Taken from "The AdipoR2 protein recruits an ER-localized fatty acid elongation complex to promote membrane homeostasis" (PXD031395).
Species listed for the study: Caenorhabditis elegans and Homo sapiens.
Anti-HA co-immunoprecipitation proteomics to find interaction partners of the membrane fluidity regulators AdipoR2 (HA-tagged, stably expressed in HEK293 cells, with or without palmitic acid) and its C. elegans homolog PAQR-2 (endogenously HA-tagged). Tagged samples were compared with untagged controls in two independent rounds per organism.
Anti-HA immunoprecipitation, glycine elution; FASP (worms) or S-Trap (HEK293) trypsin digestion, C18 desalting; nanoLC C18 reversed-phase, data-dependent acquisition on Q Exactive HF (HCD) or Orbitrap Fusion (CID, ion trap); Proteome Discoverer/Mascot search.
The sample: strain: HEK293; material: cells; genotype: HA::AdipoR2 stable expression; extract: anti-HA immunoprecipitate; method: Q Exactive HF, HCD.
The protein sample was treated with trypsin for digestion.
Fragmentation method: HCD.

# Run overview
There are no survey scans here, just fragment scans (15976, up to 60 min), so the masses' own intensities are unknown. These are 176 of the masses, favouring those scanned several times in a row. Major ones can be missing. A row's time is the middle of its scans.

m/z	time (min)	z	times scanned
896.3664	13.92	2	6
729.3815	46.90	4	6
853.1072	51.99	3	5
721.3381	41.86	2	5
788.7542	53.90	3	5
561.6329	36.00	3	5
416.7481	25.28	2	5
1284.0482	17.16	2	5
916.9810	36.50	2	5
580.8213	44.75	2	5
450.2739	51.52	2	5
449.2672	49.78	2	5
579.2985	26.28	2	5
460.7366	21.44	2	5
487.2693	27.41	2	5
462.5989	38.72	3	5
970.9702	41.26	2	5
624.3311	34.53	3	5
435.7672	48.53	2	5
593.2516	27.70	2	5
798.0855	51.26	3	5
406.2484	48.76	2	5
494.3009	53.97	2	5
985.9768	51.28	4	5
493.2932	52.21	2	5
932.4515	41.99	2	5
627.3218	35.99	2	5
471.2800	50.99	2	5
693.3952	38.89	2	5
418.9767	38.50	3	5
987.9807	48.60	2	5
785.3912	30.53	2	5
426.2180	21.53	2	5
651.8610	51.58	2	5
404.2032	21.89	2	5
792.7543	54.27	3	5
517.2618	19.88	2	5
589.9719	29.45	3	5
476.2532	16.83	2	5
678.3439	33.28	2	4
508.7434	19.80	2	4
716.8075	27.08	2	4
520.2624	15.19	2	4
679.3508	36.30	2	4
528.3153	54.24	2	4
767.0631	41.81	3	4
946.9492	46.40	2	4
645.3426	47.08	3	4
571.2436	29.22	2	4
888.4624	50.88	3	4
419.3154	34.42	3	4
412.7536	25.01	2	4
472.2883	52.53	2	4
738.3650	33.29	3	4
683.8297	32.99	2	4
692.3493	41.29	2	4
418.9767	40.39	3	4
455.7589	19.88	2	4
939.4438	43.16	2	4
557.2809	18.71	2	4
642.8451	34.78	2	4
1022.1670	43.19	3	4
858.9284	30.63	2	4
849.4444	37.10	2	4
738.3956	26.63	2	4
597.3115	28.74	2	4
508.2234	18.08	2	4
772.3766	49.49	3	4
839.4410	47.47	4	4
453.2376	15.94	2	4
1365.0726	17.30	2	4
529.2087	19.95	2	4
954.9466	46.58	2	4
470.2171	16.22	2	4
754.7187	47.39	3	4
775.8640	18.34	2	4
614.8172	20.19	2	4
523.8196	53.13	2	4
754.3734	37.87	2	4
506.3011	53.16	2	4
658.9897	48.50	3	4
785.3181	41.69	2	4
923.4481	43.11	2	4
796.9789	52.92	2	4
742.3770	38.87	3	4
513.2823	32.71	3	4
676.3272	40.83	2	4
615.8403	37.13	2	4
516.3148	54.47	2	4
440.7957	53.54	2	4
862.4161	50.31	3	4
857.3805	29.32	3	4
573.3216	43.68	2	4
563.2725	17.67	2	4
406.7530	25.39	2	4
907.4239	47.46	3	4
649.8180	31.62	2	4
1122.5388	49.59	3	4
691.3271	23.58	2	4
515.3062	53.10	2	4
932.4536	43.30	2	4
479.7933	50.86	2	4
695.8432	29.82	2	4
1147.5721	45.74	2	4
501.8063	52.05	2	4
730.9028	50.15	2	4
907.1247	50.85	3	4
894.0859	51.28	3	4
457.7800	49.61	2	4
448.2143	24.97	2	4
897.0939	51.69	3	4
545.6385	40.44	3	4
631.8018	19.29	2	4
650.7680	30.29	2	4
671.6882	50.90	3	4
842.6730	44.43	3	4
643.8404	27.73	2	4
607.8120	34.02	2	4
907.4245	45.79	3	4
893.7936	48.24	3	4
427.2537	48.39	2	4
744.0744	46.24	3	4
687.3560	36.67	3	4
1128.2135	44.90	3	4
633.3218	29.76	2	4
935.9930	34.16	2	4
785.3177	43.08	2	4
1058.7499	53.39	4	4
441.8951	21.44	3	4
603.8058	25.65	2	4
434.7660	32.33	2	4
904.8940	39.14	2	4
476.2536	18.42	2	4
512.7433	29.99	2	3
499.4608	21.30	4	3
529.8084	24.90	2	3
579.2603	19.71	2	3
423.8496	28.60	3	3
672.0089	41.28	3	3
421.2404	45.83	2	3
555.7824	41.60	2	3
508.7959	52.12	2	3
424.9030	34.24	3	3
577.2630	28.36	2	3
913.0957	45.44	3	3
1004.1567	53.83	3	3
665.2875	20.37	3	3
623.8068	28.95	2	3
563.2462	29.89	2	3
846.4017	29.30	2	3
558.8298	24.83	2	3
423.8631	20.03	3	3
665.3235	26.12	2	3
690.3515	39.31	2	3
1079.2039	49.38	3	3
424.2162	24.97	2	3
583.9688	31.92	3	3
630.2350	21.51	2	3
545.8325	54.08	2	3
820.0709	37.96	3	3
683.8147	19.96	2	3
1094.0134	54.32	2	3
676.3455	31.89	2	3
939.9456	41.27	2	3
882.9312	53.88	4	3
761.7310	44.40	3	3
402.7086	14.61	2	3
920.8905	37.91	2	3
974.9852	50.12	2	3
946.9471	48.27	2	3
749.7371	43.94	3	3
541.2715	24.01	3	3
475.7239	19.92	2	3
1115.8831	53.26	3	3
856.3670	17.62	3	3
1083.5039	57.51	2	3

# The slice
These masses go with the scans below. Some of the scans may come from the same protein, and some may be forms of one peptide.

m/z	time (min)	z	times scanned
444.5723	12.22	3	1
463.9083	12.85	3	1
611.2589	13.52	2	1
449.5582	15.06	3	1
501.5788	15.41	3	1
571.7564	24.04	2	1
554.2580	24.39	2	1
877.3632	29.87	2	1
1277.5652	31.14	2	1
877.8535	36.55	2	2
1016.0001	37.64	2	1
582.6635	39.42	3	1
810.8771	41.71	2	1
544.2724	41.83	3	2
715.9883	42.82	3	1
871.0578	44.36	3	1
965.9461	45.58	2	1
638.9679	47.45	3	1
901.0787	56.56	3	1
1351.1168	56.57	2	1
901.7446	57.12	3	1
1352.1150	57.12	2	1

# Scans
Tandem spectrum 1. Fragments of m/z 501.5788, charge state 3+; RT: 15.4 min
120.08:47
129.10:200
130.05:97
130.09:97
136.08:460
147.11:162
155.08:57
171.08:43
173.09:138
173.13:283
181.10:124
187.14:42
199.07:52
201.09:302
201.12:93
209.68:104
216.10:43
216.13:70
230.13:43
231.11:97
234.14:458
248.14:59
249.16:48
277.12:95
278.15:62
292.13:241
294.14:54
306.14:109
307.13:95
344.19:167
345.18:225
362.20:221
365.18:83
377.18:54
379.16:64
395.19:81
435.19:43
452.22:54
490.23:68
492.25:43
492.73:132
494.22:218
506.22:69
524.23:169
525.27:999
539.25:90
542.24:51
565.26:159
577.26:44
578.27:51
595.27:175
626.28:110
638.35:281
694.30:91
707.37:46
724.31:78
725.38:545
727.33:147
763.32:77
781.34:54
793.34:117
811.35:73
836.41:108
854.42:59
Fragment annotation: 147.11: y1 +K; 234.14: y2 +S; 362.20: y3 +Q; 525.27: y4 +Y; 638.35: y5 +L; 725.38: y6 +S; 854.42: y7 +E; 578.27: b4; 129.10: y1-H2O; 130.09: y1-NH3; 216.13: y2-H2O; 344.19: y3-H2O; 345.18: y3-NH3; 173.09: y3-NH3 2+; 707.37: y6-H2O; 836.41: y7-H2O; 173.13: int SL-CO; 201.09: int AE; 201.12: int SL; 216.10: int QS; 292.13: int YQ; 379.16: int YQS; 492.25: int SLYQ; 136.08: imm(Y)
Best match: SK[Hex]AEAESLYQSK
Est. probability: 90%
From: Keratin, type II cytoskeletal 1 (KRT1, P04264) (or a close relative), a common contaminant

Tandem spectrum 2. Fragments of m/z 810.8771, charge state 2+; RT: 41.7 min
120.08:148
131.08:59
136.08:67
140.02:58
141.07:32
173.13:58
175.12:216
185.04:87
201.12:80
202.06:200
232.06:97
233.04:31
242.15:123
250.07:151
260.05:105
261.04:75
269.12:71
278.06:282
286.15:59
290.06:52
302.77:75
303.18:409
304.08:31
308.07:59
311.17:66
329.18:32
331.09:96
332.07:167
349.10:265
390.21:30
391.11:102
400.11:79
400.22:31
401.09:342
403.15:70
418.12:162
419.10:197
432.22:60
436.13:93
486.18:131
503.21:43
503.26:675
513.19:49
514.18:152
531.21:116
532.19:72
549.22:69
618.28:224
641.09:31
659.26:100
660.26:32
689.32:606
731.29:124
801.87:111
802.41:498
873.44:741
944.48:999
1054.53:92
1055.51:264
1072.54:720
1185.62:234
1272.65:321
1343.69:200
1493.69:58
Fragment annotation: 175.12: y1 +R; 303.18: y2 +Q; 432.22: y3 +E; 503.26: y4 +A; 618.28: y5 +D; 689.32: y6 +A; 802.41: y7 +I; 873.44: y8 +A; 944.48: y9 +A; 1072.54: y10 +Q; 1185.62: y11 +L; 1272.65: y12 +S; 1343.69: y13 +A; 278.06: b2 +QC[Methylthio]; 349.10: b3 +A; 436.13: b4 +S; 549.22: b5 +L; 286.15: y2-NH3; 1054.53: y10-H2O; 1055.51: y10-NH3; 260.05: b2-H2O; 261.04: b2-NH3; 331.09: b3-H2O; 332.07: b3-NH3; 418.12: b4-H2O; 419.10: b4-NH3; 531.21: b5-H2O; 532.19: b5-NH3; 659.26: b6-H2O; 731.29: b7-NH3; 250.07: a2; 801.87: precursor-H2O 2+; 173.13: int SL-CO; 201.12: int SL; 242.15: int LQ; 290.06: int C[Methylthio]AS-H2O; 308.07: int C[Methylthio]AS; 311.17: int SLQ-H2O; 329.18: int SLQ; 400.22: int ASLQ
Best match: QC[Methylthio]ASLQAAIADAEQR
Est. probability: 99%
From: Keratin, type II cytoskeletal 6C (KRT6C, P48668) (or a close relative), a common contaminant

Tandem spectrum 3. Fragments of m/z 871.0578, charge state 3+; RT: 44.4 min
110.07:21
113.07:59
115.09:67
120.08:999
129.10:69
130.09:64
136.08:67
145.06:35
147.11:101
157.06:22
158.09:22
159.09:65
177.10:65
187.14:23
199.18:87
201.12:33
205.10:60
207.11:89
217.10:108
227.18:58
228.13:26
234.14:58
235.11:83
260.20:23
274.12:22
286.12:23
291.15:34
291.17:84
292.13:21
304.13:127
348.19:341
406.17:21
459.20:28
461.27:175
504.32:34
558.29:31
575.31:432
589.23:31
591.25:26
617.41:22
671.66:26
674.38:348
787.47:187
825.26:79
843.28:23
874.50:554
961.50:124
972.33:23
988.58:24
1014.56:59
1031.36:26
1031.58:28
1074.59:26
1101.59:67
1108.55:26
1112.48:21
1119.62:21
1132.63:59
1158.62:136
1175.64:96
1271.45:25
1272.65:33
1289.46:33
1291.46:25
Fragment annotation: 147.11: y1 +K; 234.14: y2 +S; 291.17: y3 +G; 348.19: y4 +G; 461.27: y5 +L; 1031.58: y10; 1175.64: y12 +GS; 235.11: b2 +FS; 843.28: b10; 1289.46: b16; 129.10: y1-H2O; 130.09: y1-NH3; 558.29: y6-H2O; 1014.56: y10-NH3; 1101.59: y11-NH3; 1158.62: y12-NH3; 217.10: b2-H2O; 304.13: b3-H2O; 825.26: b10-H2O; 972.33: b11-H2O; 1271.45: b16-H2O; 207.11: a2; 145.06: int GS; 177.10: int FG-CO; 201.12: int SL; 205.10: int FG; 228.13: int LGG; 274.12: int GSF-H2O; 292.13: int GSF; 120.08: imm(F)
Best match: FSSC[Methylthio]GGGGGSFGAGGGFGSRSLVN[Deamidated]LGGSK
Est. probability: 90%
From: Keratin, type II cytoskeletal 1 (KRT1, P04264) (or a close relative), a common contaminant

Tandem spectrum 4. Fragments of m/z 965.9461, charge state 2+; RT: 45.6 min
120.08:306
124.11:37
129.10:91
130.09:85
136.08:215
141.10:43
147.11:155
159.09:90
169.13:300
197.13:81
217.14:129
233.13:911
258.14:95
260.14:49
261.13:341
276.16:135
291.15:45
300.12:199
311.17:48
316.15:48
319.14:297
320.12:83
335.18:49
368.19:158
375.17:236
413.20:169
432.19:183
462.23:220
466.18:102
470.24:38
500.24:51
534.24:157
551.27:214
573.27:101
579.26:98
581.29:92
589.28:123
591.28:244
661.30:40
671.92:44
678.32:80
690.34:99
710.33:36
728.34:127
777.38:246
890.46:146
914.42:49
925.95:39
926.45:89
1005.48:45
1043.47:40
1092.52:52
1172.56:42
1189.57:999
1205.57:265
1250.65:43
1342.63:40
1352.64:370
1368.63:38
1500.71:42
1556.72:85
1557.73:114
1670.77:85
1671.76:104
Fragment annotation: 147.11: y1 +K; 276.16: y2 +E; 462.23: y3 +W; 591.28: y4 +E; 690.34: y5 +V; 777.38: y6 +S; 890.46: y7 +I; 1005.48: y8 +D; 1092.52: y9 +S; 1189.57: y10 +P; 1352.64: y11 +Y; 1556.72: y13 +GF; 1670.77: y14 +N; 261.13: b2 +M[Oxidation]I; 375.17: b3 +N; 432.19: b4 +G; 579.26: b5 +F; 129.10: y1-H2O; 130.09: y1-NH3; 258.14: y2-H2O; 573.27: y4-H2O; 197.13: b2-CH4SO; 311.17: b3-CH4SO; 368.19: b4-CH4SO; 678.32: b6-CH4SO; 233.13: a2; 551.27: a5; 300.12: int PSD; 316.15: int SDI; 319.14: int NGF; 413.20: int PSDI; 500.24: int PSDIS; 120.08: imm(F); 136.08: imm(Y); 159.09: imm(W); 1557.73: y13 iso1; 1671.76: y14 iso1
Best match: M[Oxidation]INGFYPSDISVEWEK
Est. probability: 99%

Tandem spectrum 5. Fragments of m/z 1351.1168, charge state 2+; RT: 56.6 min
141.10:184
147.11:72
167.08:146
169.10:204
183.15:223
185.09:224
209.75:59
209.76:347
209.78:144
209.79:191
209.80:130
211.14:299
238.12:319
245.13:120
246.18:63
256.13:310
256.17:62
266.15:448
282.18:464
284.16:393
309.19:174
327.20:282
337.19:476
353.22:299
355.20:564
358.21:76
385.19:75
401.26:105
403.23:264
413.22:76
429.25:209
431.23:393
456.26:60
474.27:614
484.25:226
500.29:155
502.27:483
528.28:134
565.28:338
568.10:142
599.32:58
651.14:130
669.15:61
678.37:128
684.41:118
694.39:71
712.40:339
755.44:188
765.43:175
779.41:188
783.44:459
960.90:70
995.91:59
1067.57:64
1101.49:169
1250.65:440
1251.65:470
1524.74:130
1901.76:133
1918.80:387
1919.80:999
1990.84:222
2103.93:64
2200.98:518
Fragment annotation: 147.11: y1 +K; 246.18: y2 +V; 565.28: y5 +GC[Methylthio]L; 678.37: y6 +L; 779.41: y7 +T; 1250.65: y12; 1918.80: y18; 169.10: b2 +AP; 256.13: b3 +S; 355.20: b4 +V; 502.27: b5 +F; 599.32: b6 +P; 712.40: b7 +L; 783.44: b8 +A; 1901.76: y18-NH3; 238.12: b3-H2O; 337.19: b4-H2O; 484.25: b5-H2O; 694.39: b7-H2O; 765.43: b8-H2O; 141.10: a2; 327.20: a4; 474.27: a5; 684.41: a7; 755.44: a8; 266.15: int PSV-H2O; 282.18: int PLA; 284.16: int PSV; 358.21: int FPL; 429.25: int FPLA; 431.23: int PSVF; 528.28: int PSVFP; 568.10: int PC[Methylthio]C[Methylthio]GD; 669.15: int PC[Methylthio]C[Methylthio]GDT; 1251.65: y12 iso1
Best match: APSVFPLAPC[Methylthio]C[Methylthio]GDTPSSTVTLGC[Methylthio]LVK
Est. probability: 99%

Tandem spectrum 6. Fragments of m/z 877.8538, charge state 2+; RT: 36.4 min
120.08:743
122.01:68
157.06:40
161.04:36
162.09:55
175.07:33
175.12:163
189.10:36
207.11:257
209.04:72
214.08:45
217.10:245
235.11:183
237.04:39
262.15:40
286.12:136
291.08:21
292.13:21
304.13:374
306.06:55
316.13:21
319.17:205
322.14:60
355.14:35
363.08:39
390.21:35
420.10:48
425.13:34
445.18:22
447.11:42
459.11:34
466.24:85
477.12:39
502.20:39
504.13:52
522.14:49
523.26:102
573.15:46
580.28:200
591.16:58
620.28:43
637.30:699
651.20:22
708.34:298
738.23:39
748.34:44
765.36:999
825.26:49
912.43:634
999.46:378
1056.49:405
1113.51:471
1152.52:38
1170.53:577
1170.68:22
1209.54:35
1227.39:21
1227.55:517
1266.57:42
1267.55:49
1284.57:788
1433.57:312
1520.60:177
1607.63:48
Compared with scan 3, this peptide measures about 856.46 Da lighter. Shared peaks include scan 3's b2. Moved by the same mass: that scan's y10 to 175.12 (y1 here), y12 to 319.17 (y3 here).
Fragment annotation: 175.12: y1 +R; 262.15: y2 +S; 319.17: y3 +G; 466.24: y4 +F; 523.26: y5 +G; 580.28: y6 +G; 637.30: y7 +G; 708.34: y8 +A; 765.36: y9 +G; 912.43: y10 +F; 999.46: y11 +S; 1056.49: y12 +G; 1113.51: y13 +G; 1170.53: y14 +G; 1227.55: y15 +G; 1284.57: y16 +G; 1433.57: y17 +C[Methylthio]; 1520.60: y18 +S; 1607.63: y19 +S; 235.11: b2 +FS; 322.14: b3 +S; 620.28: y7-NH3; 748.34: y9-NH3; 1152.52: y14-H2O; 1209.54: y15-H2O; 1266.57: y16-H2O; 1267.55: y16-NH3; 217.10: b2-H2O; 304.13: b3-H2O; 738.23: b9-H2O; 825.26: b10-H2O; 207.11: a2; 157.06: int SS-H2O; 175.07: int SS; 209.04: int SC[Methylthio]-CO; 237.04: int SC[Methylthio]; 292.13: int GSF; 120.08: imm(F)
Best match: FSSC[Methylthio]GGGGGSFGAGGGFGSR
Est. probability: 99%
From: Keratin, type II cytoskeletal 1 (KRT1, P04264) (or a close relative), a common contaminant

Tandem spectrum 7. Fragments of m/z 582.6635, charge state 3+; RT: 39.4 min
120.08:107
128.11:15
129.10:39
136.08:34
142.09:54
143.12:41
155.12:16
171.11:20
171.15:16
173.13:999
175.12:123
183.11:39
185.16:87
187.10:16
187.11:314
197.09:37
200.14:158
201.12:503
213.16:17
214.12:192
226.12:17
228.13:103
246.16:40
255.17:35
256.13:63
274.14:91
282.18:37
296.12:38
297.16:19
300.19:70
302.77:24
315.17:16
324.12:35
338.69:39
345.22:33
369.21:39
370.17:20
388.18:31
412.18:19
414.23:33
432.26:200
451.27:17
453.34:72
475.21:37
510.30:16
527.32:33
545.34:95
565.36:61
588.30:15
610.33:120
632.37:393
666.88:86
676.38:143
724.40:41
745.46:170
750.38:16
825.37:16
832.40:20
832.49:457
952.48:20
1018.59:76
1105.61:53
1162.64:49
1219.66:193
Fragment annotation: 175.12: y1 +R; 246.16: y2 +A; 345.22: y3 +V; 432.26: y4 +S; 545.34: y5 +I; 632.37: y6 +S; 745.46: y7 +I; 832.49: y8 +S; 1018.59: y9 +K[Carboxymethyl]; 1105.61: y10 +S; 1162.64: y11 +G; 1219.66: y12 +G; 610.33: y12 2+; 666.88: y13 2+ +L; 201.12: b2 +SL; 300.19: b3 +V; 414.23: b4 +N; 527.32: b5 +L; 183.11: b2-H2O; 282.18: b3-H2O; 173.13: a2; 143.12: int LG-CO; 171.11: int LG; 185.16: int LV-CO; 187.11: int SV; 200.14: int NL-CO; 213.16: int LV; 214.12: int VN; 228.13: int NL; 256.13: int SK[Carboxymethyl]-H2O; 274.14: int SK[Carboxymethyl]; 315.17: int LGGS; 388.18: int GGSK[Carboxymethyl]
Best match: SLVNLGGSK[Carboxymethyl]SISISVAR
Est. probability: 75%
From: Keratin, type II cytoskeletal 1 (KRT1, P04264) (or a close relative), a common contaminant, if the peptide is right

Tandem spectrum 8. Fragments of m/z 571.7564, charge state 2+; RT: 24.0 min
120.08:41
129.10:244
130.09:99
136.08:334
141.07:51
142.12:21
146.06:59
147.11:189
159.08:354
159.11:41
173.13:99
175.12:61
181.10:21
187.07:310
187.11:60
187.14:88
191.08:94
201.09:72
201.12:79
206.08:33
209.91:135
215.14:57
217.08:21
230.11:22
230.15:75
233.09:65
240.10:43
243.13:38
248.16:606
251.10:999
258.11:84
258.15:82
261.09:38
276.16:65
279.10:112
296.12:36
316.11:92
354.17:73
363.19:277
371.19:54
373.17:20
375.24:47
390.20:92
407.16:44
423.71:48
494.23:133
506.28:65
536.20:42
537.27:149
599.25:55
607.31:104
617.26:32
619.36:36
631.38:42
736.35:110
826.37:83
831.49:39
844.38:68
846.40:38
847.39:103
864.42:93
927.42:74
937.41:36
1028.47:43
Fragment annotation: 147.11: y1 +K; 248.16: y2 +T; 363.19: y3 +N[Deamidated]; 494.23: y4 +M; 607.31: y5 +L; 736.35: y6 +E; 864.42: y7 +Q; 279.10: b2 +DY; 407.16: b3 +Q; 536.20: b4 +E; 129.10: y1-H2O; 130.09: y1-NH3; 230.15: y2-H2O; 846.40: y7-H2O; 847.39: y7-NH3; 423.71: y7-H2O 2+; 261.09: b2-H2O; 251.10: a2; 215.14: int EL-CO; 217.08: int N[Deamidated]T; 230.11: int QE-CO; 240.10: int QE-H2O; 243.13: int EL; 258.11: int QE; 371.19: int QEL; 136.08: imm(Y)
Best match: DYQELMN[Deamidated]TK
Est. probability: 99%
From: Keratin, type II cytoskeletal 1 (KRT1, P04264) (or a close relative), a common contaminant

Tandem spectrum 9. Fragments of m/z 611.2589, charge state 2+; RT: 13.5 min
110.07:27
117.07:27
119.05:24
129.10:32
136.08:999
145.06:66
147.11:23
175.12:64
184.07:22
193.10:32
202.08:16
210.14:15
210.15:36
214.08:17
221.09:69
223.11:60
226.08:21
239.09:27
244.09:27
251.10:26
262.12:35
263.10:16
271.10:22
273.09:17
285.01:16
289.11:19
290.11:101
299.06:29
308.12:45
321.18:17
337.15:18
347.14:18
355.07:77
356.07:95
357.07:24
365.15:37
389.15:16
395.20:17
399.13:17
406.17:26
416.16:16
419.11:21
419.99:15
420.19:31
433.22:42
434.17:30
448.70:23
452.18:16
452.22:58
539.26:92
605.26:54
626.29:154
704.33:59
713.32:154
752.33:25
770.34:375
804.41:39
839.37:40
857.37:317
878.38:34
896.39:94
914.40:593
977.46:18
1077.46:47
Fragment annotation: 175.12: y1 +R; 395.20: y3 +GY; 452.22: y4 +G; 539.26: y5 +S; 626.29: y6 +S; 713.32: y7 +S; 770.34: y8 +G; 857.37: y9 +S; 914.40: y10 +G; 1077.46: y11 +Y; 145.06: b2 +GS; 308.12: b3 +Y; 365.15: b4 +G; 452.18: b5 +S; 752.33: y8-H2O; 839.37: y9-H2O; 420.19: y9-H2O 2+; 896.39: y10-H2O; 448.70: y10-H2O 2+; 290.11: b3-H2O; 347.14: b4-H2O; 434.17: b5-H2O; 117.07: a2; 337.15: a4; 184.07: int GSG-H2O; 193.10: int YG-CO; 202.08: int GSG; 221.09: int YG; 223.11: int SY-CO; 251.10: int SY; 289.11: int GSGS; 136.08: imm(Y)
Best match: GSYGSGSSSGGYR
Est. probability: 99%
From: Keratin, type II cytoskeletal 1 (KRT1, P04264) (or a close relative), a common contaminant

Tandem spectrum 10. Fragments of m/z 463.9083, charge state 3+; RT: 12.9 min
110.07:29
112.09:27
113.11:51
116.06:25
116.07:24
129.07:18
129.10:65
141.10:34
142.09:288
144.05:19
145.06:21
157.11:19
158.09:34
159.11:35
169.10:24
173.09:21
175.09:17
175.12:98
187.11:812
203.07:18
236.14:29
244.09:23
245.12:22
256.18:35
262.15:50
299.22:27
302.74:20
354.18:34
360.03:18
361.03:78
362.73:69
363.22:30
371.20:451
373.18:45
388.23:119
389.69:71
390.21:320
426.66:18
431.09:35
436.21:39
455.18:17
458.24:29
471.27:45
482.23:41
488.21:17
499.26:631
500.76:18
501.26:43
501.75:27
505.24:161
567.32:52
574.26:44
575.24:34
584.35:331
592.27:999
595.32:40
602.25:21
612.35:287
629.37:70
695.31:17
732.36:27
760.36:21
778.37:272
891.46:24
Fragment annotation: 175.12: y1 +R; 262.15: y2 +S; 390.21: y3 +Q; 505.24: y4 +D; 592.27: y5 +S; 778.37: y6 +K[Carboxymethyl]; 389.69: y6 2+; 891.46: y7 +L; 256.18: b2 +RV; 371.20: b3 +D; 499.26: b4 +Q; 612.35: b5 +L; 500.76: b8 2+ +K[Carboxymethyl]SD; 157.11: y1-H2O; 158.09: y1-NH3; 245.12: y2-NH3; 373.18: y3-NH3; 488.21: y4-NH3; 574.26: y5-H2O; 575.24: y5-NH3; 760.36: y6-H2O; 354.18: b3-NH3; 482.23: b4-NH3; 595.32: b5-NH3; 471.27: a4; 584.35: a5; 458.24: precursor-NH3 3+; 203.07: int SD; 244.09: int DQ; 112.09: imm(R-NH3)
Best match: RVDQLK[Carboxymethyl]SDQSR
Est. probability: 75%
From: Keratin, type II cytoskeletal 1 (KRT1, P04264) (or a close relative), a common contaminant, if the peptide is right

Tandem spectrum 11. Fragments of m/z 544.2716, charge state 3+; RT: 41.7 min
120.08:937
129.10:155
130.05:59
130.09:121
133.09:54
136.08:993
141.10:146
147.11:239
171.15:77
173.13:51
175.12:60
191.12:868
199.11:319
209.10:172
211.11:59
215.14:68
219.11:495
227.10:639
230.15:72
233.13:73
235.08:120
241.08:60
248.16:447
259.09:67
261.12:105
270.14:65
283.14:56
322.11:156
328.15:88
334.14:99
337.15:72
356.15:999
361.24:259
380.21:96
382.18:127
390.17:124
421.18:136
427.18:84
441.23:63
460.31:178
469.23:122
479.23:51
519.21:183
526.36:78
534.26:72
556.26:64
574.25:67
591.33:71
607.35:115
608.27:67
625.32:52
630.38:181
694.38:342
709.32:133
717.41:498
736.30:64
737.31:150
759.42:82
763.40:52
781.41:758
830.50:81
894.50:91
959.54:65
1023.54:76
Fragment annotation: 147.11: y1 +K; 248.16: y2 +T; 361.24: y3 +L; 460.31: y4 +V; 607.35: y5 +M[Oxidation]; 694.38: y6 +S; 781.41: y7 +S; 894.50: y8 +I; 1023.54: y9 +E; 625.32: y11 2+ +PE; 219.11: b2 +AF; 382.18: b3 +Y; 479.23: b4 +P; 608.27: b5 +E; 737.31: b6 +E; 129.10: y1-H2O; 130.09: y1-NH3; 230.15: y2-H2O; 630.38: y6-CH4SO; 717.41: y7-CH4SO; 763.40: y7-H2O; 830.50: y8-CH4SO; 959.54: y9-CH4SO; 191.12: a2; 709.32: a6; 199.11: int PE-CO; 215.14: int LT; 227.10: int PE; 233.13: int YP-CO; 235.08: int SM[Oxidation]; 241.08: int EE-H2O; 259.09: int EE; 261.12: int YP; 322.11: int SSM[Oxidation]; 334.14: int SM[Oxidation]V; 356.15: int PEE; 390.17: int YPE; 421.18: int SSM[Oxidation]V; 469.23: int PEEI; 519.21: int YPEE; 556.26: int PEEIS; 120.08: imm(F); 136.08: imm(Y)
Best match: AFYPEEISSM[Oxidation]VLTK
Est. probability: 99%
From: Heat shock 70 kDa protein 1A (HSPA1A, P0DMV8) (or a close relative)

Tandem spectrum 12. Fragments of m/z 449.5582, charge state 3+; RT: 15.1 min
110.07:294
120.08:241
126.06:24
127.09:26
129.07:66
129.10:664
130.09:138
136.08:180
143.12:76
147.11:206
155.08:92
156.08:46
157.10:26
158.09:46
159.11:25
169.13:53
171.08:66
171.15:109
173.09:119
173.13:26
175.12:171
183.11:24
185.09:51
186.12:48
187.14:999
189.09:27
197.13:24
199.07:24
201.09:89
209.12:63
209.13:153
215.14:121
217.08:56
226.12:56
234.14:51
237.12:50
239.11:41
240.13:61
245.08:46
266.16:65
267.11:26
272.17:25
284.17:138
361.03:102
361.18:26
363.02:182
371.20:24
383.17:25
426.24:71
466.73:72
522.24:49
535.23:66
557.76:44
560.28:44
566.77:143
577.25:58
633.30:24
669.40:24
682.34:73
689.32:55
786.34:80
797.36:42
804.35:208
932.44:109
Fragment annotation: 147.11: y1 +K; 284.17: y2 +H; 560.28: y4 +FE; 689.32: y5 +E; 804.35: y6 +D; 932.44: y7 +K; 466.73: y7 2+; 566.77: y9 2+ +AE; 215.14: b2 +TL; 129.10: y1-H2O; 130.09: y1-NH3; 266.16: y2-H2O; 786.34: y6-H2O; 522.24: y8-H2O 2+; 557.76: y9-H2O 2+; 197.13: b2-H2O; 187.14: a2; 173.09: int AE-CO; 201.09: int AE; 217.08: int DE-CO; 239.11: int EH-CO; 245.08: int DE; 267.11: int EH; 110.07: imm(H); 120.08: imm(F)
Best match: TLAEKDEFEHK
Est. probability: 99%
From: Heat shock 70 kDa protein 1A (HSPA1A, P0DMV8)

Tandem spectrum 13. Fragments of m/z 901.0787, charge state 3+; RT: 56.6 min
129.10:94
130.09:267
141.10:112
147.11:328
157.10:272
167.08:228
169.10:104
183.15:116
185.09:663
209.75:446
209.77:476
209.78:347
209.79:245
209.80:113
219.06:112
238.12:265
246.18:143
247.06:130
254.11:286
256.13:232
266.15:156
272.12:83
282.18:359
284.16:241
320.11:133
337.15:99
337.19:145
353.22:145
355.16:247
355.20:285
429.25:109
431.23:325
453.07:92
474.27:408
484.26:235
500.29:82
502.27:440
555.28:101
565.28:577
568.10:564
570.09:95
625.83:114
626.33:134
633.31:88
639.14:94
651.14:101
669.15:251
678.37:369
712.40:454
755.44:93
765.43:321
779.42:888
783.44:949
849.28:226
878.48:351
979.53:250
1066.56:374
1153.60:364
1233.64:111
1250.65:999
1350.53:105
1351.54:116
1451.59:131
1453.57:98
Same neutral mass as scan 5, at another charge and at about the same time. The peaks in common include scan 5's b7, b8, y1, y2, y5, y6, y7 and y12.
Fragment annotation: 147.11: y1 +K; 246.18: y2 +V; 565.28: y5 +GC[Methylthio]L; 678.37: y6 +L; 779.42: y7 +T; 878.48: y8 +V; 979.53: y9 +T; 1066.56: y10 +S; 1153.60: y11 +S; 1250.65: y12 +P; 625.83: y12 2+; 169.10: b2 +AP; 256.13: b3 +S; 355.20: b4 +V; 502.27: b5 +F; 712.40: b7 +PL; 783.44: b8 +A; 1350.53: b13; 1451.59: b14 +T; 129.10: y1-H2O; 130.09: y1-NH3; 431.23: y8-NH3 2+; 238.12: b3-H2O; 337.19: b4-H2O; 484.26: b5-H2O; 765.43: b8-H2O; 141.10: a2; 474.27: a5; 755.44: a8; 157.10: int PS-CO; 167.08: int PS-H2O; 185.09: int PS; 219.06: int PC[Methylthio]-CO; 247.06: int PC[Methylthio]; 254.11: int PSS-H2O; 266.15: int PSV-H2O; 272.12: int PSS; 282.18: int PLA; 284.16: int PSV; 320.11: int LGC[Methylthio]; 429.25: int FPLA; 453.07: int PC[Methylthio]C[Methylthio]G; 568.10: int PC[Methylthio]C[Methylthio]GD; 669.15: int PC[Methylthio]C[Methylthio]GDT; 626.33: y12 2+ iso1; 1351.54: b13 iso1
Best match: APSVFPLAPC[Methylthio]C[Methylthio]GDTPSSTVTLGC[Methylthio]LVK
Est. probability: 99%

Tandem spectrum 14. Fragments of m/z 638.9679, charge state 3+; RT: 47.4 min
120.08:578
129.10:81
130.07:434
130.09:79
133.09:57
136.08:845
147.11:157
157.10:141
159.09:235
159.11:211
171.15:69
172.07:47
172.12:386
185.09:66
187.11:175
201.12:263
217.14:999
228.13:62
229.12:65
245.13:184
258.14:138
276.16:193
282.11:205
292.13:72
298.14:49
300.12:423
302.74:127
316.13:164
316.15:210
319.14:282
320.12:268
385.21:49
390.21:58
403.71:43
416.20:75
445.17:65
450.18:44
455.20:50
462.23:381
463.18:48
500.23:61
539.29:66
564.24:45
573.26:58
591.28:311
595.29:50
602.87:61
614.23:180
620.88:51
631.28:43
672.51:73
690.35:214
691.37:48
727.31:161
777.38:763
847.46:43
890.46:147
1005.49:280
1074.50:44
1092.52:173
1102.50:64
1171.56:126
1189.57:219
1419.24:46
Against scan 4, the neutral mass is about 16.00 Da lighter. The peaks in common include scan 4's y3, y4, y5, y6, y7, y8, y9 and y10. Shifted by that mass: that scan's b2 to 245.13, b4 to 416.20.
Fragment annotation: 147.11: y1 +K; 276.16: y2 +E; 462.23: y3 +W; 591.28: y4 +E; 690.35: y5 +V; 777.38: y6 +S; 890.46: y7 +I; 1005.49: y8 +D; 1092.52: y9 +S; 1189.57: y10 +P; 595.29: y10 2+; 245.13: b2 +MI; 416.20: b4 +NG; 129.10: y1-H2O; 130.09: y1-NH3; 258.14: y2-H2O; 573.26: y4-H2O; 1074.50: y9-H2O; 1171.56: y10-H2O; 217.14: a2; 157.10: int PS-CO; 159.11: int SV-CO; 172.07: int NG; 185.09: int PS; 187.11: int SV; 201.12: int IS; 228.13: int IN; 229.12: int DI; 282.11: int PSD-H2O; 298.14: int SDI-H2O; 300.12: int PSD; 316.13: int EW; 316.15: int SDI; 319.14: int NGF; 445.17: int EWE; 463.18: int YPSD; 500.23: int PSDIS; 120.08: imm(F); 136.08: imm(Y); 159.09: imm(W)
Best match: MINGFYPSDISVEWEK
Est. probability: 99%

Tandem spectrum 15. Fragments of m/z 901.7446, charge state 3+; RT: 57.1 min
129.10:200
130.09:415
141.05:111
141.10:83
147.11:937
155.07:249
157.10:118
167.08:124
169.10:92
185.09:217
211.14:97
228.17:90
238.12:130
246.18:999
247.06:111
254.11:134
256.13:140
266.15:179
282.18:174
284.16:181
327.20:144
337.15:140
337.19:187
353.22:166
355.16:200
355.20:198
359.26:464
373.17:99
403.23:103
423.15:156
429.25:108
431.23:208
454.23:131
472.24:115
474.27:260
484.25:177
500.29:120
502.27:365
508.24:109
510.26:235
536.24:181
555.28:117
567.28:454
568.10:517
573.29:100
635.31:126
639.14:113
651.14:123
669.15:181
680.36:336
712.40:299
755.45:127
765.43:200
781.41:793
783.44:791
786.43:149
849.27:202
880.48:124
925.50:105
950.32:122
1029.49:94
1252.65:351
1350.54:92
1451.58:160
Compared with scan 5, this peptide measures about 1.99 Da heavier. Shared peaks include scan 5's b2, b3, b4, b5, b7, b8, y1 and y2. Shifted by that mass: scan 5's y5 to 567.28, y6 to 680.36, y7 to 781.41, y12 to 1252.65.
Fragment annotation: 147.11: y1 +K; 246.18: y2 +V; 359.26: y3 +L; 510.26: y4 +C[Trioxidation]; 567.28: y5 +G; 680.36: y6 +L; 781.41: y7 +T; 1252.65: y12; 169.10: b2 +AP; 256.13: b3 +S; 355.20: b4 +V; 502.27: b5 +F; 712.40: b7 +PL; 783.44: b8 +A; 1029.49: b10 +PC[Methylthio]; 1350.54: b13 +C[Methylthio]GD; 1451.58: b14 +T; 129.10: y1-H2O; 130.09: y1-NH3; 228.17: y2-H2O; 238.12: b3-H2O; 337.19: b4-H2O; 484.25: b5-H2O; 765.43: b8-H2O; 141.10: a2; 327.20: a4; 474.27: a5; 755.45: a8; 157.10: int PS-CO; 167.08: int PS-H2O; 185.09: int PS; 211.14: int PL; 247.06: int PC[Methylthio]; 266.15: int PSV-H2O; 282.18: int PLA; 284.16: int PSV; 373.17: int TPSS; 423.15: int TLGC[Trioxidation]; 429.25: int FPLA; 431.23: int PSVF; 472.24: int PSSTV; 568.10: int PC[Methylthio]C[Methylthio]GD; 573.29: int PSSTVT; 669.15: int PC[Methylthio]C[Methylthio]GDT
Best match: APSVFPLAPC[Methylthio]C[Methylthio]GDTPSSTVTLGC[Trioxidation]LVK
Est. probability: 90%

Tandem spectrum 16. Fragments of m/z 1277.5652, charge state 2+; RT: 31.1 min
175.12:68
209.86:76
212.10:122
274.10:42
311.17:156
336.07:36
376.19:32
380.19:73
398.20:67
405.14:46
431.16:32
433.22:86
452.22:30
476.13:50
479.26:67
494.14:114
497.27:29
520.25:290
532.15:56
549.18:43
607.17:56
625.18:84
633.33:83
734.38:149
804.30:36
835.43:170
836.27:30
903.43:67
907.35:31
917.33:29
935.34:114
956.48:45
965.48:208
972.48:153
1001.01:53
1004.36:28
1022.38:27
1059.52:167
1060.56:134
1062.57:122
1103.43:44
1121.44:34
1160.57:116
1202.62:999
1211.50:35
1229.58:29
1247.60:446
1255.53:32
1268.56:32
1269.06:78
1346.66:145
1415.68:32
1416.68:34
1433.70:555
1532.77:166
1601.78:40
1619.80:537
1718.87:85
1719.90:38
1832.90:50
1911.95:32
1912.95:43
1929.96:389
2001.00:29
Fragment annotation: 175.12: y1 +R; 376.19: y4 +GGS; 433.22: y5 +G; 520.25: y6 +S; 633.33: y7 +I; 734.38: y8 +T; 835.43: y9 +T; 972.48: y10 +H; 1059.52: y11 +S; 1160.57: y12 +T; 1247.60: y13 +S; 1346.66: y14 +V; 1433.70: y15 +S; 1532.77: y16 +V; 1619.80: y17 +S; 1718.87: y18 +V; 1832.90: y19 +N; 1929.96: y20 +P; 965.48: y20 2+; 2001.00: y21 +A; 1001.01: y21 2+; 405.14: b4; 625.18: b6 +C[Methylthio]A; 836.27: b8 +PN; 935.34: b9 +V; 1022.38: b10 +S; 1121.44: b11 +V; 1229.58: y13-H2O; 1415.68: y15-H2O; 1416.68: y15-NH3; 1601.78: y17-H2O; 1911.95: y20-H2O; 1912.95: y20-NH3; 956.48: y20-H2O 2+; 607.17: b6-H2O; 917.33: b9-H2O; 1004.36: b10-H2O; 1103.43: b11-H2O; 907.35: a9; 1268.56: precursor-H2O 2+; 1269.06: precursor-NH3 2+; 212.10: int PN; 274.10: int SGE; 311.17: int PNV; 336.07: int GEC[Methylthio]; 398.20: int PNVS; 497.27: int PNVSV
Best match: MSGEC[Methylthio]APNVSVSVSTSHTTISGGGSR
Est. probability: 99%
From: Keratin, type II cytoskeletal 1 (KRT1, P04264) (or a close relative), a common contaminant

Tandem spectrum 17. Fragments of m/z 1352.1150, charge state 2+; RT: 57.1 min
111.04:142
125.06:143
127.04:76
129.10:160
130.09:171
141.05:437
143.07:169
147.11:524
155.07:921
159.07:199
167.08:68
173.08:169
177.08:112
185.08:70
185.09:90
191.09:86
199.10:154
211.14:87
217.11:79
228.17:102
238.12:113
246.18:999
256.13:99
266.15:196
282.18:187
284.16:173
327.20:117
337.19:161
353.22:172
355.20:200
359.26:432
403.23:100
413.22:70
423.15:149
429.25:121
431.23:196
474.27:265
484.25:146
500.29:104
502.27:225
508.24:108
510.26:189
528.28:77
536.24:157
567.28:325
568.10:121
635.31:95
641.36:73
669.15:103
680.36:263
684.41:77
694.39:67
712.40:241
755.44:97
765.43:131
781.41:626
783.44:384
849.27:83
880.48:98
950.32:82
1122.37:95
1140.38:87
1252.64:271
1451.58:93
Same neutral mass as scan 15, in a different charge state and at about the same time. Shared peaks include that scan's y1, y2, y3, y4, y5, y6, y7 and y12.
Fragment annotation: 147.11: y1 +K; 246.18: y2 +V; 359.26: y3 +L; 510.26: y4 +C[Trioxidation]; 567.28: y5 +G; 680.36: y6 +L; 781.41: y7 +T; 1252.64: y12; 256.13: b3 +APS; 355.20: b4 +V; 502.27: b5 +F; 712.40: b7 +PL; 783.44: b8 +A; 1451.58: b14; 129.10: y1-H2O; 130.09: y1-NH3; 228.17: y2-H2O; 238.12: b3-H2O; 337.19: b4-H2O; 484.25: b5-H2O; 694.39: b7-H2O; 765.43: b8-H2O; 327.20: a4; 474.27: a5; 755.44: a8; 167.08: int PS-H2O; 185.09: int PS; 211.14: int PL; 266.15: int PSV-H2O; 282.18: int PLA; 284.16: int PSV; 423.15: int TLGC[Trioxidation]; 429.25: int FPLA; 431.23: int PSVF; 528.28: int PSVFP; 568.10: int PC[Methylthio]C[Methylthio]GD; 641.36: int PSVFPL; 669.15: int PC[Methylthio]C[Methylthio]GDT
Best match: APSVFPLAPC[Methylthio]C[Methylthio]GDTPSSTVTLGC[Trioxidation]LVK
Est. probability: 90%

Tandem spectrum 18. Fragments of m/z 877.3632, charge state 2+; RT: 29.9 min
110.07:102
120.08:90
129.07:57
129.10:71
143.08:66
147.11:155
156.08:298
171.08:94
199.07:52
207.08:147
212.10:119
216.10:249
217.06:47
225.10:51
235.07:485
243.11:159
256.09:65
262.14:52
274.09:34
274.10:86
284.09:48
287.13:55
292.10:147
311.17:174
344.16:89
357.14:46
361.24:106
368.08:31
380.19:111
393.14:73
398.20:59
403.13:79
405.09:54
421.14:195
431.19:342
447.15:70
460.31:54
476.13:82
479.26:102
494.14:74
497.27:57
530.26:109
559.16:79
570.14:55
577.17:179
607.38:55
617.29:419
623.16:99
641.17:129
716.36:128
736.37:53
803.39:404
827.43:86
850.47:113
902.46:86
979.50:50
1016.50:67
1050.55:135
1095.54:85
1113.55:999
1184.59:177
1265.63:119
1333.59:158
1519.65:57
Fragment annotation: 156.08: y1 +H; 243.11: y2 +S; 344.16: y3 +T; 431.19: y4 +S; 530.26: y5 +V; 617.29: y6 +S; 716.36: y7 +V; 803.39: y8 +S; 902.46: y9 +V; 1016.50: y10 +N; 1113.55: y11 +P; 1184.59: y12 +A; 1333.59: y13 +C[Methylthio]; 1519.65: y15 +GE; 235.07: b2 +M[Oxidation]S; 292.10: b3 +G; 421.14: b4 +E; 570.14: b5 +C[Methylthio]; 641.17: b6 +A; 225.10: y2-H2O; 1095.54: y11-H2O; 171.08: b2-CH4SO; 217.06: b2-H2O; 274.09: b3-H2O; 357.14: b4-CH4SO; 403.13: b4-H2O; 577.17: b6-CH4SO; 623.16: b6-H2O; 207.08: a2; 393.14: a4; 212.10: int PN; 256.09: int SGE-H2O; 274.10: int SGE; 311.17: int PNV; 398.20: int PNVS; 497.27: int PNVSV; 110.07: imm(H)
Best match: M[Oxidation]SGEC[Methylthio]APNVSVSVSTSH
Est. probability: 99%
From: Keratin, type II cytoskeletal 1 (KRT1, P04264) (or a close relative), a common contaminant

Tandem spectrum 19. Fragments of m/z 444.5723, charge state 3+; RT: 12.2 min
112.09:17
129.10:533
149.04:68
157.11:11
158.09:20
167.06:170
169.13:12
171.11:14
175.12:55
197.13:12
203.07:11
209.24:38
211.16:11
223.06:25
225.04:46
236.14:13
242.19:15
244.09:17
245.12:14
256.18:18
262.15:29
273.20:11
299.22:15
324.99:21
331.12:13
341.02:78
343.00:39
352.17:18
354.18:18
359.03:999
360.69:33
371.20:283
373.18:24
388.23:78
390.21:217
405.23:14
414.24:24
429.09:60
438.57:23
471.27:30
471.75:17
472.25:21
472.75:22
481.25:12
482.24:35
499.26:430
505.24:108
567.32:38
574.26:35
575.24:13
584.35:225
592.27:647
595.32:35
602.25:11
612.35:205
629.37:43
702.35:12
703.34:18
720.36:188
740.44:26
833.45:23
Fragment annotation: 175.12: y1 +R; 262.15: y2 +S; 390.21: y3 +Q; 505.24: y4 +D; 592.27: y5 +S; 720.36: y6 +K; 360.69: y6 2+; 833.45: y7 +L; 481.25: y8 2+ +Q; 256.18: b2 +RV; 371.20: b3 +D; 499.26: b4 +Q; 612.35: b5 +L; 740.44: b6 +K; 414.24: b7 2+ +S; 471.75: b8 2+ +D; 157.11: y1-H2O; 158.09: y1-NH3; 245.12: y2-NH3; 373.18: y3-NH3; 574.26: y5-H2O; 575.24: y5-NH3; 702.35: y6-H2O; 703.34: y6-NH3; 352.17: y6-NH3 2+; 472.25: y8-H2O 2+; 472.75: y8-NH3 2+; 354.18: b3-NH3; 482.24: b4-NH3; 595.32: b5-NH3; 405.23: b7-H2O 2+; 471.27: a4; 584.35: a5; 438.57: precursor-H2O 3+; 203.07: int SD; 242.19: int LK; 244.09: int DQ; 331.12: int SDQ; 112.09: imm(R-NH3)
Best match: RVDQLKSDQSR
Est. probability: 99%
From: Keratin, type II cytoskeletal 1 (KRT1, P04264) (or a close relative), a common contaminant

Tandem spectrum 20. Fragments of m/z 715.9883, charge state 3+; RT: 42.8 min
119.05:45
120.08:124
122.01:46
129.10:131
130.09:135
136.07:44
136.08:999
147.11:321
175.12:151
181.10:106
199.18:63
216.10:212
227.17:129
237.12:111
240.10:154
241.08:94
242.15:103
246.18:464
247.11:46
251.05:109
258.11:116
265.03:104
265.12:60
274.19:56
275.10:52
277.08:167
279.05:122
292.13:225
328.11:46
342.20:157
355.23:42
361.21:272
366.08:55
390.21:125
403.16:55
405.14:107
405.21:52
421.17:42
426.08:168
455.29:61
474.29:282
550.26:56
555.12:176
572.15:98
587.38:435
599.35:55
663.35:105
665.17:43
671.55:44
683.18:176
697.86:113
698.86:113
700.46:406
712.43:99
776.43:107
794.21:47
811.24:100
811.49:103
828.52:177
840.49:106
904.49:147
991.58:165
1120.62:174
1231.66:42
Fragment annotation: 147.11: y1 +K; 246.18: y2 +V; 361.21: y3 +D; 474.29: y4 +L; 587.38: y5 +L; 700.46: y6 +I; 828.52: y7 +Q; 991.58: y8 +Y; 1120.62: y9 +E; 279.05: b2 +C[Methylthio]E; 426.08: b3 +M[Oxidation]; 555.12: b4 +E; 683.18: b5 +Q; 811.24: b6 +Q; 129.10: y1-H2O; 130.09: y1-NH3; 811.49: y7-NH3; 1231.66: y10-NH3; 665.17: b5-H2O; 794.21: b6-NH3; 122.01: a1; 251.05: a2; 199.18: int IL-CO; 216.10: int QS; 227.17: int IL; 240.10: int EQ-H2O; 242.15: int QI; 258.11: int EQ; 277.08: int EM[Oxidation]; 292.13: int YQ; 342.20: int LLD; 355.23: int QIL; 403.16: int QEY-H2O; 405.14: int M[Oxidation]EQ; 405.21: int YQI; 421.17: int QEY; 455.29: int ILLD; 136.08: imm(Y)
Best match: C[Methylthio]EM[Oxidation]EQQSQEYQILLDVK
Est. probability: 99%
From: Keratin, type I cytoskeletal 16 (KRT16, P08779) (or a close relative), a common contaminant

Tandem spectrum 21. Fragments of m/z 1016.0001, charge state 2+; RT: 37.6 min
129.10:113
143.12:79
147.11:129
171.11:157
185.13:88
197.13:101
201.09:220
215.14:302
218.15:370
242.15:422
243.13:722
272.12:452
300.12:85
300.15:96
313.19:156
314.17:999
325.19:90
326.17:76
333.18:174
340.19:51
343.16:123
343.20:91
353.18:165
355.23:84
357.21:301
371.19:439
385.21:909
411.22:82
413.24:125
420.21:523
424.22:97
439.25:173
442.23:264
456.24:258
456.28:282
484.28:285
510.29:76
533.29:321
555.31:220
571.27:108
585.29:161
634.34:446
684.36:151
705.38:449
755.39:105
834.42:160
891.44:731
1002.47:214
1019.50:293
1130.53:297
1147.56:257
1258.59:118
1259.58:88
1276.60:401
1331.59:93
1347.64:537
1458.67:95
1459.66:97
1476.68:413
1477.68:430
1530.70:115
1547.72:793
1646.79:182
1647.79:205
Fragment annotation: 147.11: y1 +K; 218.15: y2 +A; 333.18: y3 +D; 420.21: y4 +S; 533.29: y5 +L; 634.34: y6 +T; 705.38: y7 +A; 834.42: y8 +E; 891.44: y9 +G; 1019.50: y10 +Q; 1147.56: y11 +Q; 1276.60: y12 +E; 1347.64: y13 +A; 1476.68: y14 +E; 1547.72: y15 +A; 1646.79: y16 +V; 243.13: b2 +LE; 314.17: b3 +A; 385.21: b4 +A; 484.28: b5 +V; 555.31: b6 +A; 684.36: b7 +E; 755.39: b8 +A; 129.10: y1-H2O; 1002.47: y10-NH3; 1130.53: y11-NH3; 1258.59: y12-H2O; 1259.58: y12-NH3; 1458.67: y14-H2O; 1459.66: y14-NH3; 1530.70: y15-NH3; 215.14: a2; 357.21: a4; 456.28: a5; 143.12: int AV-CO; 171.11: int AV; 201.09: int EA; 242.15: int AAV; 272.12: int EAA; 300.15: int VAE; 313.19: int AAVA; 371.19: int EAAV; 1477.68: y14 iso1; 1647.79: y16 iso1
Best match: LEAAVAEAEQQGEATLSDAK
Est. probability: 99%
From: Keratin, type II cuticular Hb4 (KRT84, Q9NSB2) (or a close relative), a common contaminant

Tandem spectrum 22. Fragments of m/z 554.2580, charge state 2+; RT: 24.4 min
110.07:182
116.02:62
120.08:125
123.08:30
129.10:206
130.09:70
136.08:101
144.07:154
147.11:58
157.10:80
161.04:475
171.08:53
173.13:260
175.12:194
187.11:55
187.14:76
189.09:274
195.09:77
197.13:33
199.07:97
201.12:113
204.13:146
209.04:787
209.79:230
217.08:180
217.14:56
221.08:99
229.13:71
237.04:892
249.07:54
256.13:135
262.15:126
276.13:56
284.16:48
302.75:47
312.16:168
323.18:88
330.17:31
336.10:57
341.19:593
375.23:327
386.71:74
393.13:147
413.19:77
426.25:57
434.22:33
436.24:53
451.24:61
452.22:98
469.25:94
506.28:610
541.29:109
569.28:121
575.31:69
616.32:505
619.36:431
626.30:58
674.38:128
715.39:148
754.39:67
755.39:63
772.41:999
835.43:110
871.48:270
Fragment annotation: 147.11: y1 +K; 204.13: y2 +G; 341.19: y3 +H; 469.25: y4 +Q; 616.32: y5 +F; 715.39: y6 +V; 772.41: y7 +G; 386.71: y7 2+; 871.48: y8 +V; 436.24: y8 2+; 237.04: b2 +SC[Methylthio]; 336.10: b3 +V; 393.13: b4 +G; 129.10: y1-H2O; 130.09: y1-NH3; 187.11: y2-NH3; 323.18: y3-H2O; 451.24: y4-H2O; 452.22: y4-NH3; 755.39: y7-NH3; 209.04: a2; 157.10: int VG; 195.09: int HG; 221.08: int C[Methylthio]V-CO; 249.07: int C[Methylthio]V; 276.13: int FQ; 413.19: int FQH; 110.07: imm(H); 120.08: imm(F)
Best match: SC[Methylthio]VGVFQHGK
Est. probability: 99%
From: Heat shock 70 kDa protein 1A (HSPA1A, P0DMV8) (or a close relative)

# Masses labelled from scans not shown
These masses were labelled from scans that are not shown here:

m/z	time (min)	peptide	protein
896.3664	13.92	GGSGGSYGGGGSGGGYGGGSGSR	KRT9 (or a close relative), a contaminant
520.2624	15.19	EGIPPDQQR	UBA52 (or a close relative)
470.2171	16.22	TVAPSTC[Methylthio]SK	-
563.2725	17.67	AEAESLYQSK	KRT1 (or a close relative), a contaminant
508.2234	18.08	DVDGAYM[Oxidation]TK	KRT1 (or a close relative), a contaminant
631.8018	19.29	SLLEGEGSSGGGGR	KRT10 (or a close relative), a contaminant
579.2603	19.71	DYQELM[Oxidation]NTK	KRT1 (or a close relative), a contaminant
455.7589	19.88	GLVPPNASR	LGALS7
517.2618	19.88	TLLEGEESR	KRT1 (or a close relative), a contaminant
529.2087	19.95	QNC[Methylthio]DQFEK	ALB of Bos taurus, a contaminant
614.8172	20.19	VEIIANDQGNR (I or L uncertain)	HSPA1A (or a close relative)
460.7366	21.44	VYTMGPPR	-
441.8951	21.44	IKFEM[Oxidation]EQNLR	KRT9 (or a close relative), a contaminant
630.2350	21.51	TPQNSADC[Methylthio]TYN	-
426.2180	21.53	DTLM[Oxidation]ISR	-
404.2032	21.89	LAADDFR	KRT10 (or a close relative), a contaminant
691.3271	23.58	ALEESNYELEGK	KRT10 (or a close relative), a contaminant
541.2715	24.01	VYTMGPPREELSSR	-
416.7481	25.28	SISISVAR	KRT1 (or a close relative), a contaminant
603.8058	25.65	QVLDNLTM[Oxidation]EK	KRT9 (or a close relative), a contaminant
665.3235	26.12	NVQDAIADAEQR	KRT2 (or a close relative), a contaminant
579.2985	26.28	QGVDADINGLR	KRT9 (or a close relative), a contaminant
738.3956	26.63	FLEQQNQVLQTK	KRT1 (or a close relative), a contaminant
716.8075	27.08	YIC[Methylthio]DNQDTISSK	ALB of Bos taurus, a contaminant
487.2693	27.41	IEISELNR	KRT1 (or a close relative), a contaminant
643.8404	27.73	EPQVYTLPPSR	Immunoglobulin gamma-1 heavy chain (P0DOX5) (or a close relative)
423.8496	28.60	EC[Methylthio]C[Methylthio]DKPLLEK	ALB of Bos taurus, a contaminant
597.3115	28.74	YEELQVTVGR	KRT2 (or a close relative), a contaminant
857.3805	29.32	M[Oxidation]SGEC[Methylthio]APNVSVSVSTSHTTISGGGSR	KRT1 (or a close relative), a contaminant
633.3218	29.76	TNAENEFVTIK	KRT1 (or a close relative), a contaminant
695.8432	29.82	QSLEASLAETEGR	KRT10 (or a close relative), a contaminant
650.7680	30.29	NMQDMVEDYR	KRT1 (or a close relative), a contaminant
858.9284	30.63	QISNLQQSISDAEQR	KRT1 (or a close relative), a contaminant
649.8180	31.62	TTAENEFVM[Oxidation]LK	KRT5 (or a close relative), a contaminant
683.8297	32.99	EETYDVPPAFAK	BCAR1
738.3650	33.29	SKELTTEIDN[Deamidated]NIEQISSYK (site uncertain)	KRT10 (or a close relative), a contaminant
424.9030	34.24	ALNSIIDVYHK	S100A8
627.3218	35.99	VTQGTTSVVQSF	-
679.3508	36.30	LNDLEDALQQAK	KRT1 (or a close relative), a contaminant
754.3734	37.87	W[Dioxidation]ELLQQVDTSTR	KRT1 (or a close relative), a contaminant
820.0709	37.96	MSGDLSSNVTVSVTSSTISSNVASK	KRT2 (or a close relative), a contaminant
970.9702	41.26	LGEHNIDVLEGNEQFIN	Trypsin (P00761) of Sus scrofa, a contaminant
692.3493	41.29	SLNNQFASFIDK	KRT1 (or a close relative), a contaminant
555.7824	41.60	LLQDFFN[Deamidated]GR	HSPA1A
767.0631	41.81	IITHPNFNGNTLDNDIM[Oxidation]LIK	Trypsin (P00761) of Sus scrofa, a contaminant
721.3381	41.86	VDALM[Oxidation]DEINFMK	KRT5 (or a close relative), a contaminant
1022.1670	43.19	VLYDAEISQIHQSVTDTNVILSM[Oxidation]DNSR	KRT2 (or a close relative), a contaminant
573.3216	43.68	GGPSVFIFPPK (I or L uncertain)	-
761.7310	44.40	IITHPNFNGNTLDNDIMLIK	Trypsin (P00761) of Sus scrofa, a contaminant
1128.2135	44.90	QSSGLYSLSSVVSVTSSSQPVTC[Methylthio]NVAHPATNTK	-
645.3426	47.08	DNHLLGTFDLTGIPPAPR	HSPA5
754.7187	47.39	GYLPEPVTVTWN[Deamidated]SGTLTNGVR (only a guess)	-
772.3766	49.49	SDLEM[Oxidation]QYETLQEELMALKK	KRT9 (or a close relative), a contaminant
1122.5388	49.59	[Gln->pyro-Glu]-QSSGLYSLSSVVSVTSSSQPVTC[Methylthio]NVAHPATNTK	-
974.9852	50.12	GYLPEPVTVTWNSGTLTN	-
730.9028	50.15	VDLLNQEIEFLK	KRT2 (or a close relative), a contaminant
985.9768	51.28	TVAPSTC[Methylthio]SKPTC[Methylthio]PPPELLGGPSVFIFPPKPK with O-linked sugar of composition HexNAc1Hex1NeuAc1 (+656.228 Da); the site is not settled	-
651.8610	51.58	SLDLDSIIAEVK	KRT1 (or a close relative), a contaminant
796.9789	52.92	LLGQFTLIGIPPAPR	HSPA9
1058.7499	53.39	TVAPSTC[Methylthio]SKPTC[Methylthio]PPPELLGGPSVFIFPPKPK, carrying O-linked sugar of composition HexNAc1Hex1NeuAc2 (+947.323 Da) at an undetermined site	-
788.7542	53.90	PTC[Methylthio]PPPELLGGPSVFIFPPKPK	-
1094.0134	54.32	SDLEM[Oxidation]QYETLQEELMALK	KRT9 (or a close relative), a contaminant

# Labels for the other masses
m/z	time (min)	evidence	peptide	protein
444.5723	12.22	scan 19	RVDQLKSDQSR	KRT1 (or a close relative), a contaminant
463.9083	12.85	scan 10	RVDQLK[Carboxymethyl]SDQSR (uncertain)	KRT1 (or a close relative), a contaminant, if the peptide is right
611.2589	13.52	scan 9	GSYGSGSSSGGYR	KRT1 (or a close relative), a contaminant
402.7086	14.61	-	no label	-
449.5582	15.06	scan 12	TLAEKDEFEHK	HSPA1A
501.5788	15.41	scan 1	SK[Hex]AEAESLYQSK	KRT1 (or a close relative), a contaminant
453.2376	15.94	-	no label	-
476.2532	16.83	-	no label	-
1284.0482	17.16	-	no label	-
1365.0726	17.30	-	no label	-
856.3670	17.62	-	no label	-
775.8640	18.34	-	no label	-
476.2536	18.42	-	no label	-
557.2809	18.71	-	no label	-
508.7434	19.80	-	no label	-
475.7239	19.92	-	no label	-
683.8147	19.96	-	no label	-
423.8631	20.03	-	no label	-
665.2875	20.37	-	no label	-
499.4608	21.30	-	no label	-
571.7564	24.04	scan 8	DYQELMN[Deamidated]TK	KRT1 (or a close relative), a contaminant
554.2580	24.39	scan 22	SC[Methylthio]VGVFQHGK	HSPA1A (or a close relative)
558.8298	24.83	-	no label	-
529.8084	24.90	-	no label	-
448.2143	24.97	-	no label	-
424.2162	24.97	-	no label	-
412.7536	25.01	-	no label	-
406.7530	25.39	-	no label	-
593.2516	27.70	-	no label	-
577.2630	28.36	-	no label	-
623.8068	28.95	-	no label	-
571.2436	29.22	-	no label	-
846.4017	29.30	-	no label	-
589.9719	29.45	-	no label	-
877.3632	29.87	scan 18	M[Oxidation]SGEC[Methylthio]APNVSVSVSTSH	KRT1 (or a close relative), a contaminant
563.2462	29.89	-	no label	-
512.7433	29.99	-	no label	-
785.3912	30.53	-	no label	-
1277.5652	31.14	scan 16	MSGEC[Methylthio]APNVSVSVSTSHTTISGGGSR	KRT1 (or a close relative), a contaminant
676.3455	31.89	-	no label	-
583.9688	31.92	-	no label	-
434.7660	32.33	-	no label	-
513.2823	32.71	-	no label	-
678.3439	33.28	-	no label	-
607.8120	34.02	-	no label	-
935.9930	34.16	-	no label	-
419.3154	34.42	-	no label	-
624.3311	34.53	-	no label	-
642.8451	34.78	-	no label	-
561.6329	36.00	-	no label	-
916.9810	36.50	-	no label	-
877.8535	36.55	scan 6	FSSC[Methylthio]GGGGGSFGAGGGFGSR	KRT1 (or a close relative), a contaminant
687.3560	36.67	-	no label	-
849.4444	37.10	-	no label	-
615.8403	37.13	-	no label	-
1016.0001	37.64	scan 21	LEAAVAEAEQQGEATLSDAK	KRT84 (or a close relative), a contaminant
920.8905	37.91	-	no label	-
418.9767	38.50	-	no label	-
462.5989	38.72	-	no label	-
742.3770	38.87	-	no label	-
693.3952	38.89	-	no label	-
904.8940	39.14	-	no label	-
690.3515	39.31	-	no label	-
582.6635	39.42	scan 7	SLVNLGGSK[Carboxymethyl]SISISVAR (uncertain)	KRT1 (or a close relative), a contaminant, if the peptide is right
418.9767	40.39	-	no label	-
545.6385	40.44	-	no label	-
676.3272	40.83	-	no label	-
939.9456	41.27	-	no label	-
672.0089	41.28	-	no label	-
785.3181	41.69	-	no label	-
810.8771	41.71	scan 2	QC[Methylthio]ASLQAAIADAEQR	KRT6C (or a close relative), a contaminant
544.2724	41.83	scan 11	AFYPEEISSM[Oxidation]VLTK	HSPA1A (or a close relative)
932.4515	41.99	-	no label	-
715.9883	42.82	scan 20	C[Methylthio]EM[Oxidation]EQQSQEYQILLDVK	KRT16 (or a close relative), a contaminant
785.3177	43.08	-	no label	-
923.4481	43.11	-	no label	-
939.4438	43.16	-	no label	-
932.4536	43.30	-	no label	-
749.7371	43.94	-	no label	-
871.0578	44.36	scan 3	FSSC[Methylthio]GGGGGSFGAGGGFGSRSLVN[Deamidated]LGGSK	KRT1 (or a close relative), a contaminant
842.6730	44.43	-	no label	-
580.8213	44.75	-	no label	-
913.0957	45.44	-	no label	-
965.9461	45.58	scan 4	M[Oxidation]INGFYPSDISVEWEK	-
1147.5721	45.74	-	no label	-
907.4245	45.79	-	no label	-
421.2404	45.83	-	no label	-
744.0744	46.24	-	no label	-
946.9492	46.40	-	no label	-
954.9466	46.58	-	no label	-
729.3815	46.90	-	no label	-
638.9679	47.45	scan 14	MINGFYPSDISVEWEK	-
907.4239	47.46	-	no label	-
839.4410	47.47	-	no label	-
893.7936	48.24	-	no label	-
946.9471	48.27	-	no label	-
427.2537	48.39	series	probably an ethoxylated polymer, in a series with steps of C2H4O	-
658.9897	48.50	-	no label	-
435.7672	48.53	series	probably an ethoxylated polymer, in a series with steps of C2H4O	-
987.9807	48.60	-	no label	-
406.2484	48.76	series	probably an ethoxylated polymer, in a series with steps of C2H4O	-
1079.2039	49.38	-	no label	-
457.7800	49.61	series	probably an ethoxylated polymer, in a series with steps of C2H4O	-
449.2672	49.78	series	probably an ethoxylated polymer, in a series with steps of C2H4O	-
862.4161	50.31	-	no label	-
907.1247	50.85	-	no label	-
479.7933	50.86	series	probably an ethoxylated polymer, in a series with steps of C2H4O	-
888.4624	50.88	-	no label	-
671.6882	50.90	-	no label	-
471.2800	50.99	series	probably an ethoxylated polymer, in a series with steps of C2H4O	-
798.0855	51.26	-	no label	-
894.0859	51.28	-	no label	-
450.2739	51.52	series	probably an ethoxylated polymer, in a series with steps of C2H4O	-
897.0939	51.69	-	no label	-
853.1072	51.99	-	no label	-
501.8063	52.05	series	probably an ethoxylated polymer, in a series with steps of C2H4O	-
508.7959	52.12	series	probably an ethoxylated polymer, in a series with steps of C2H4O	-
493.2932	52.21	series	probably an ethoxylated polymer, in a series with steps of C2H4O	-
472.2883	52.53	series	probably an ethoxylated polymer, in a series with steps of C2H4O	-
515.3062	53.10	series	probably an ethoxylated polymer, in a series with steps of C2H4O	-
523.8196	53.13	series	probably an ethoxylated polymer, in a series with steps of C2H4O	-
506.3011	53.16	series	probably an ethoxylated polymer, in a series with steps of C2H4O	-
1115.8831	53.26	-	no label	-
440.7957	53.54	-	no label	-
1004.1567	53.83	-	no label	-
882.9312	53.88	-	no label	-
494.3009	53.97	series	probably an ethoxylated polymer, in a series with steps of C2H4O	-
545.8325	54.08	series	probably an ethoxylated polymer, in a series with steps of C2H4O	-
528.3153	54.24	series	probably an ethoxylated polymer, in a series with steps of C2H4O	-
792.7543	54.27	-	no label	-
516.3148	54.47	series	probably an ethoxylated polymer, in a series with steps of C2H4O	-
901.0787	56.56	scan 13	APSVFPLAPC[Methylthio]C[Methylthio]GDTPSSTVTLGC[Methylthio]LVK	-
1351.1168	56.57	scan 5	APSVFPLAPC[Methylthio]C[Methylthio]GDTPSSTVTLGC[Methylthio]LVK	-
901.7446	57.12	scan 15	APSVFPLAPC[Methylthio]C[Methylthio]GDTPSSTVTLGC[Trioxidation]LVK	-
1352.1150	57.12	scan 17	APSVFPLAPC[Methylthio]C[Methylthio]GDTPSSTVTLGC[Trioxidation]LVK	-
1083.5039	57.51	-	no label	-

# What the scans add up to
- Scans 1, 3, 6, 8, 9, 16, 18 and 19: 8 peptides of Keratin, type II cytoskeletal 1 (KRT1, P04264), a common contaminant. These scans cover residues 46-74, 241-251, 365-376, 464-472, 493-518 and 576-588 of its 644 residues. Scans 7 and 10 may belong here too.
- Scans 11, 12 and 22: 3 peptides of Heat shock 70 kDa protein 1A (HSPA1A, P0DMV8). These scans cover residues 16-25, 113-126 and 585-595 of its 641 residues. 2 of the peptides could also come from a close relative.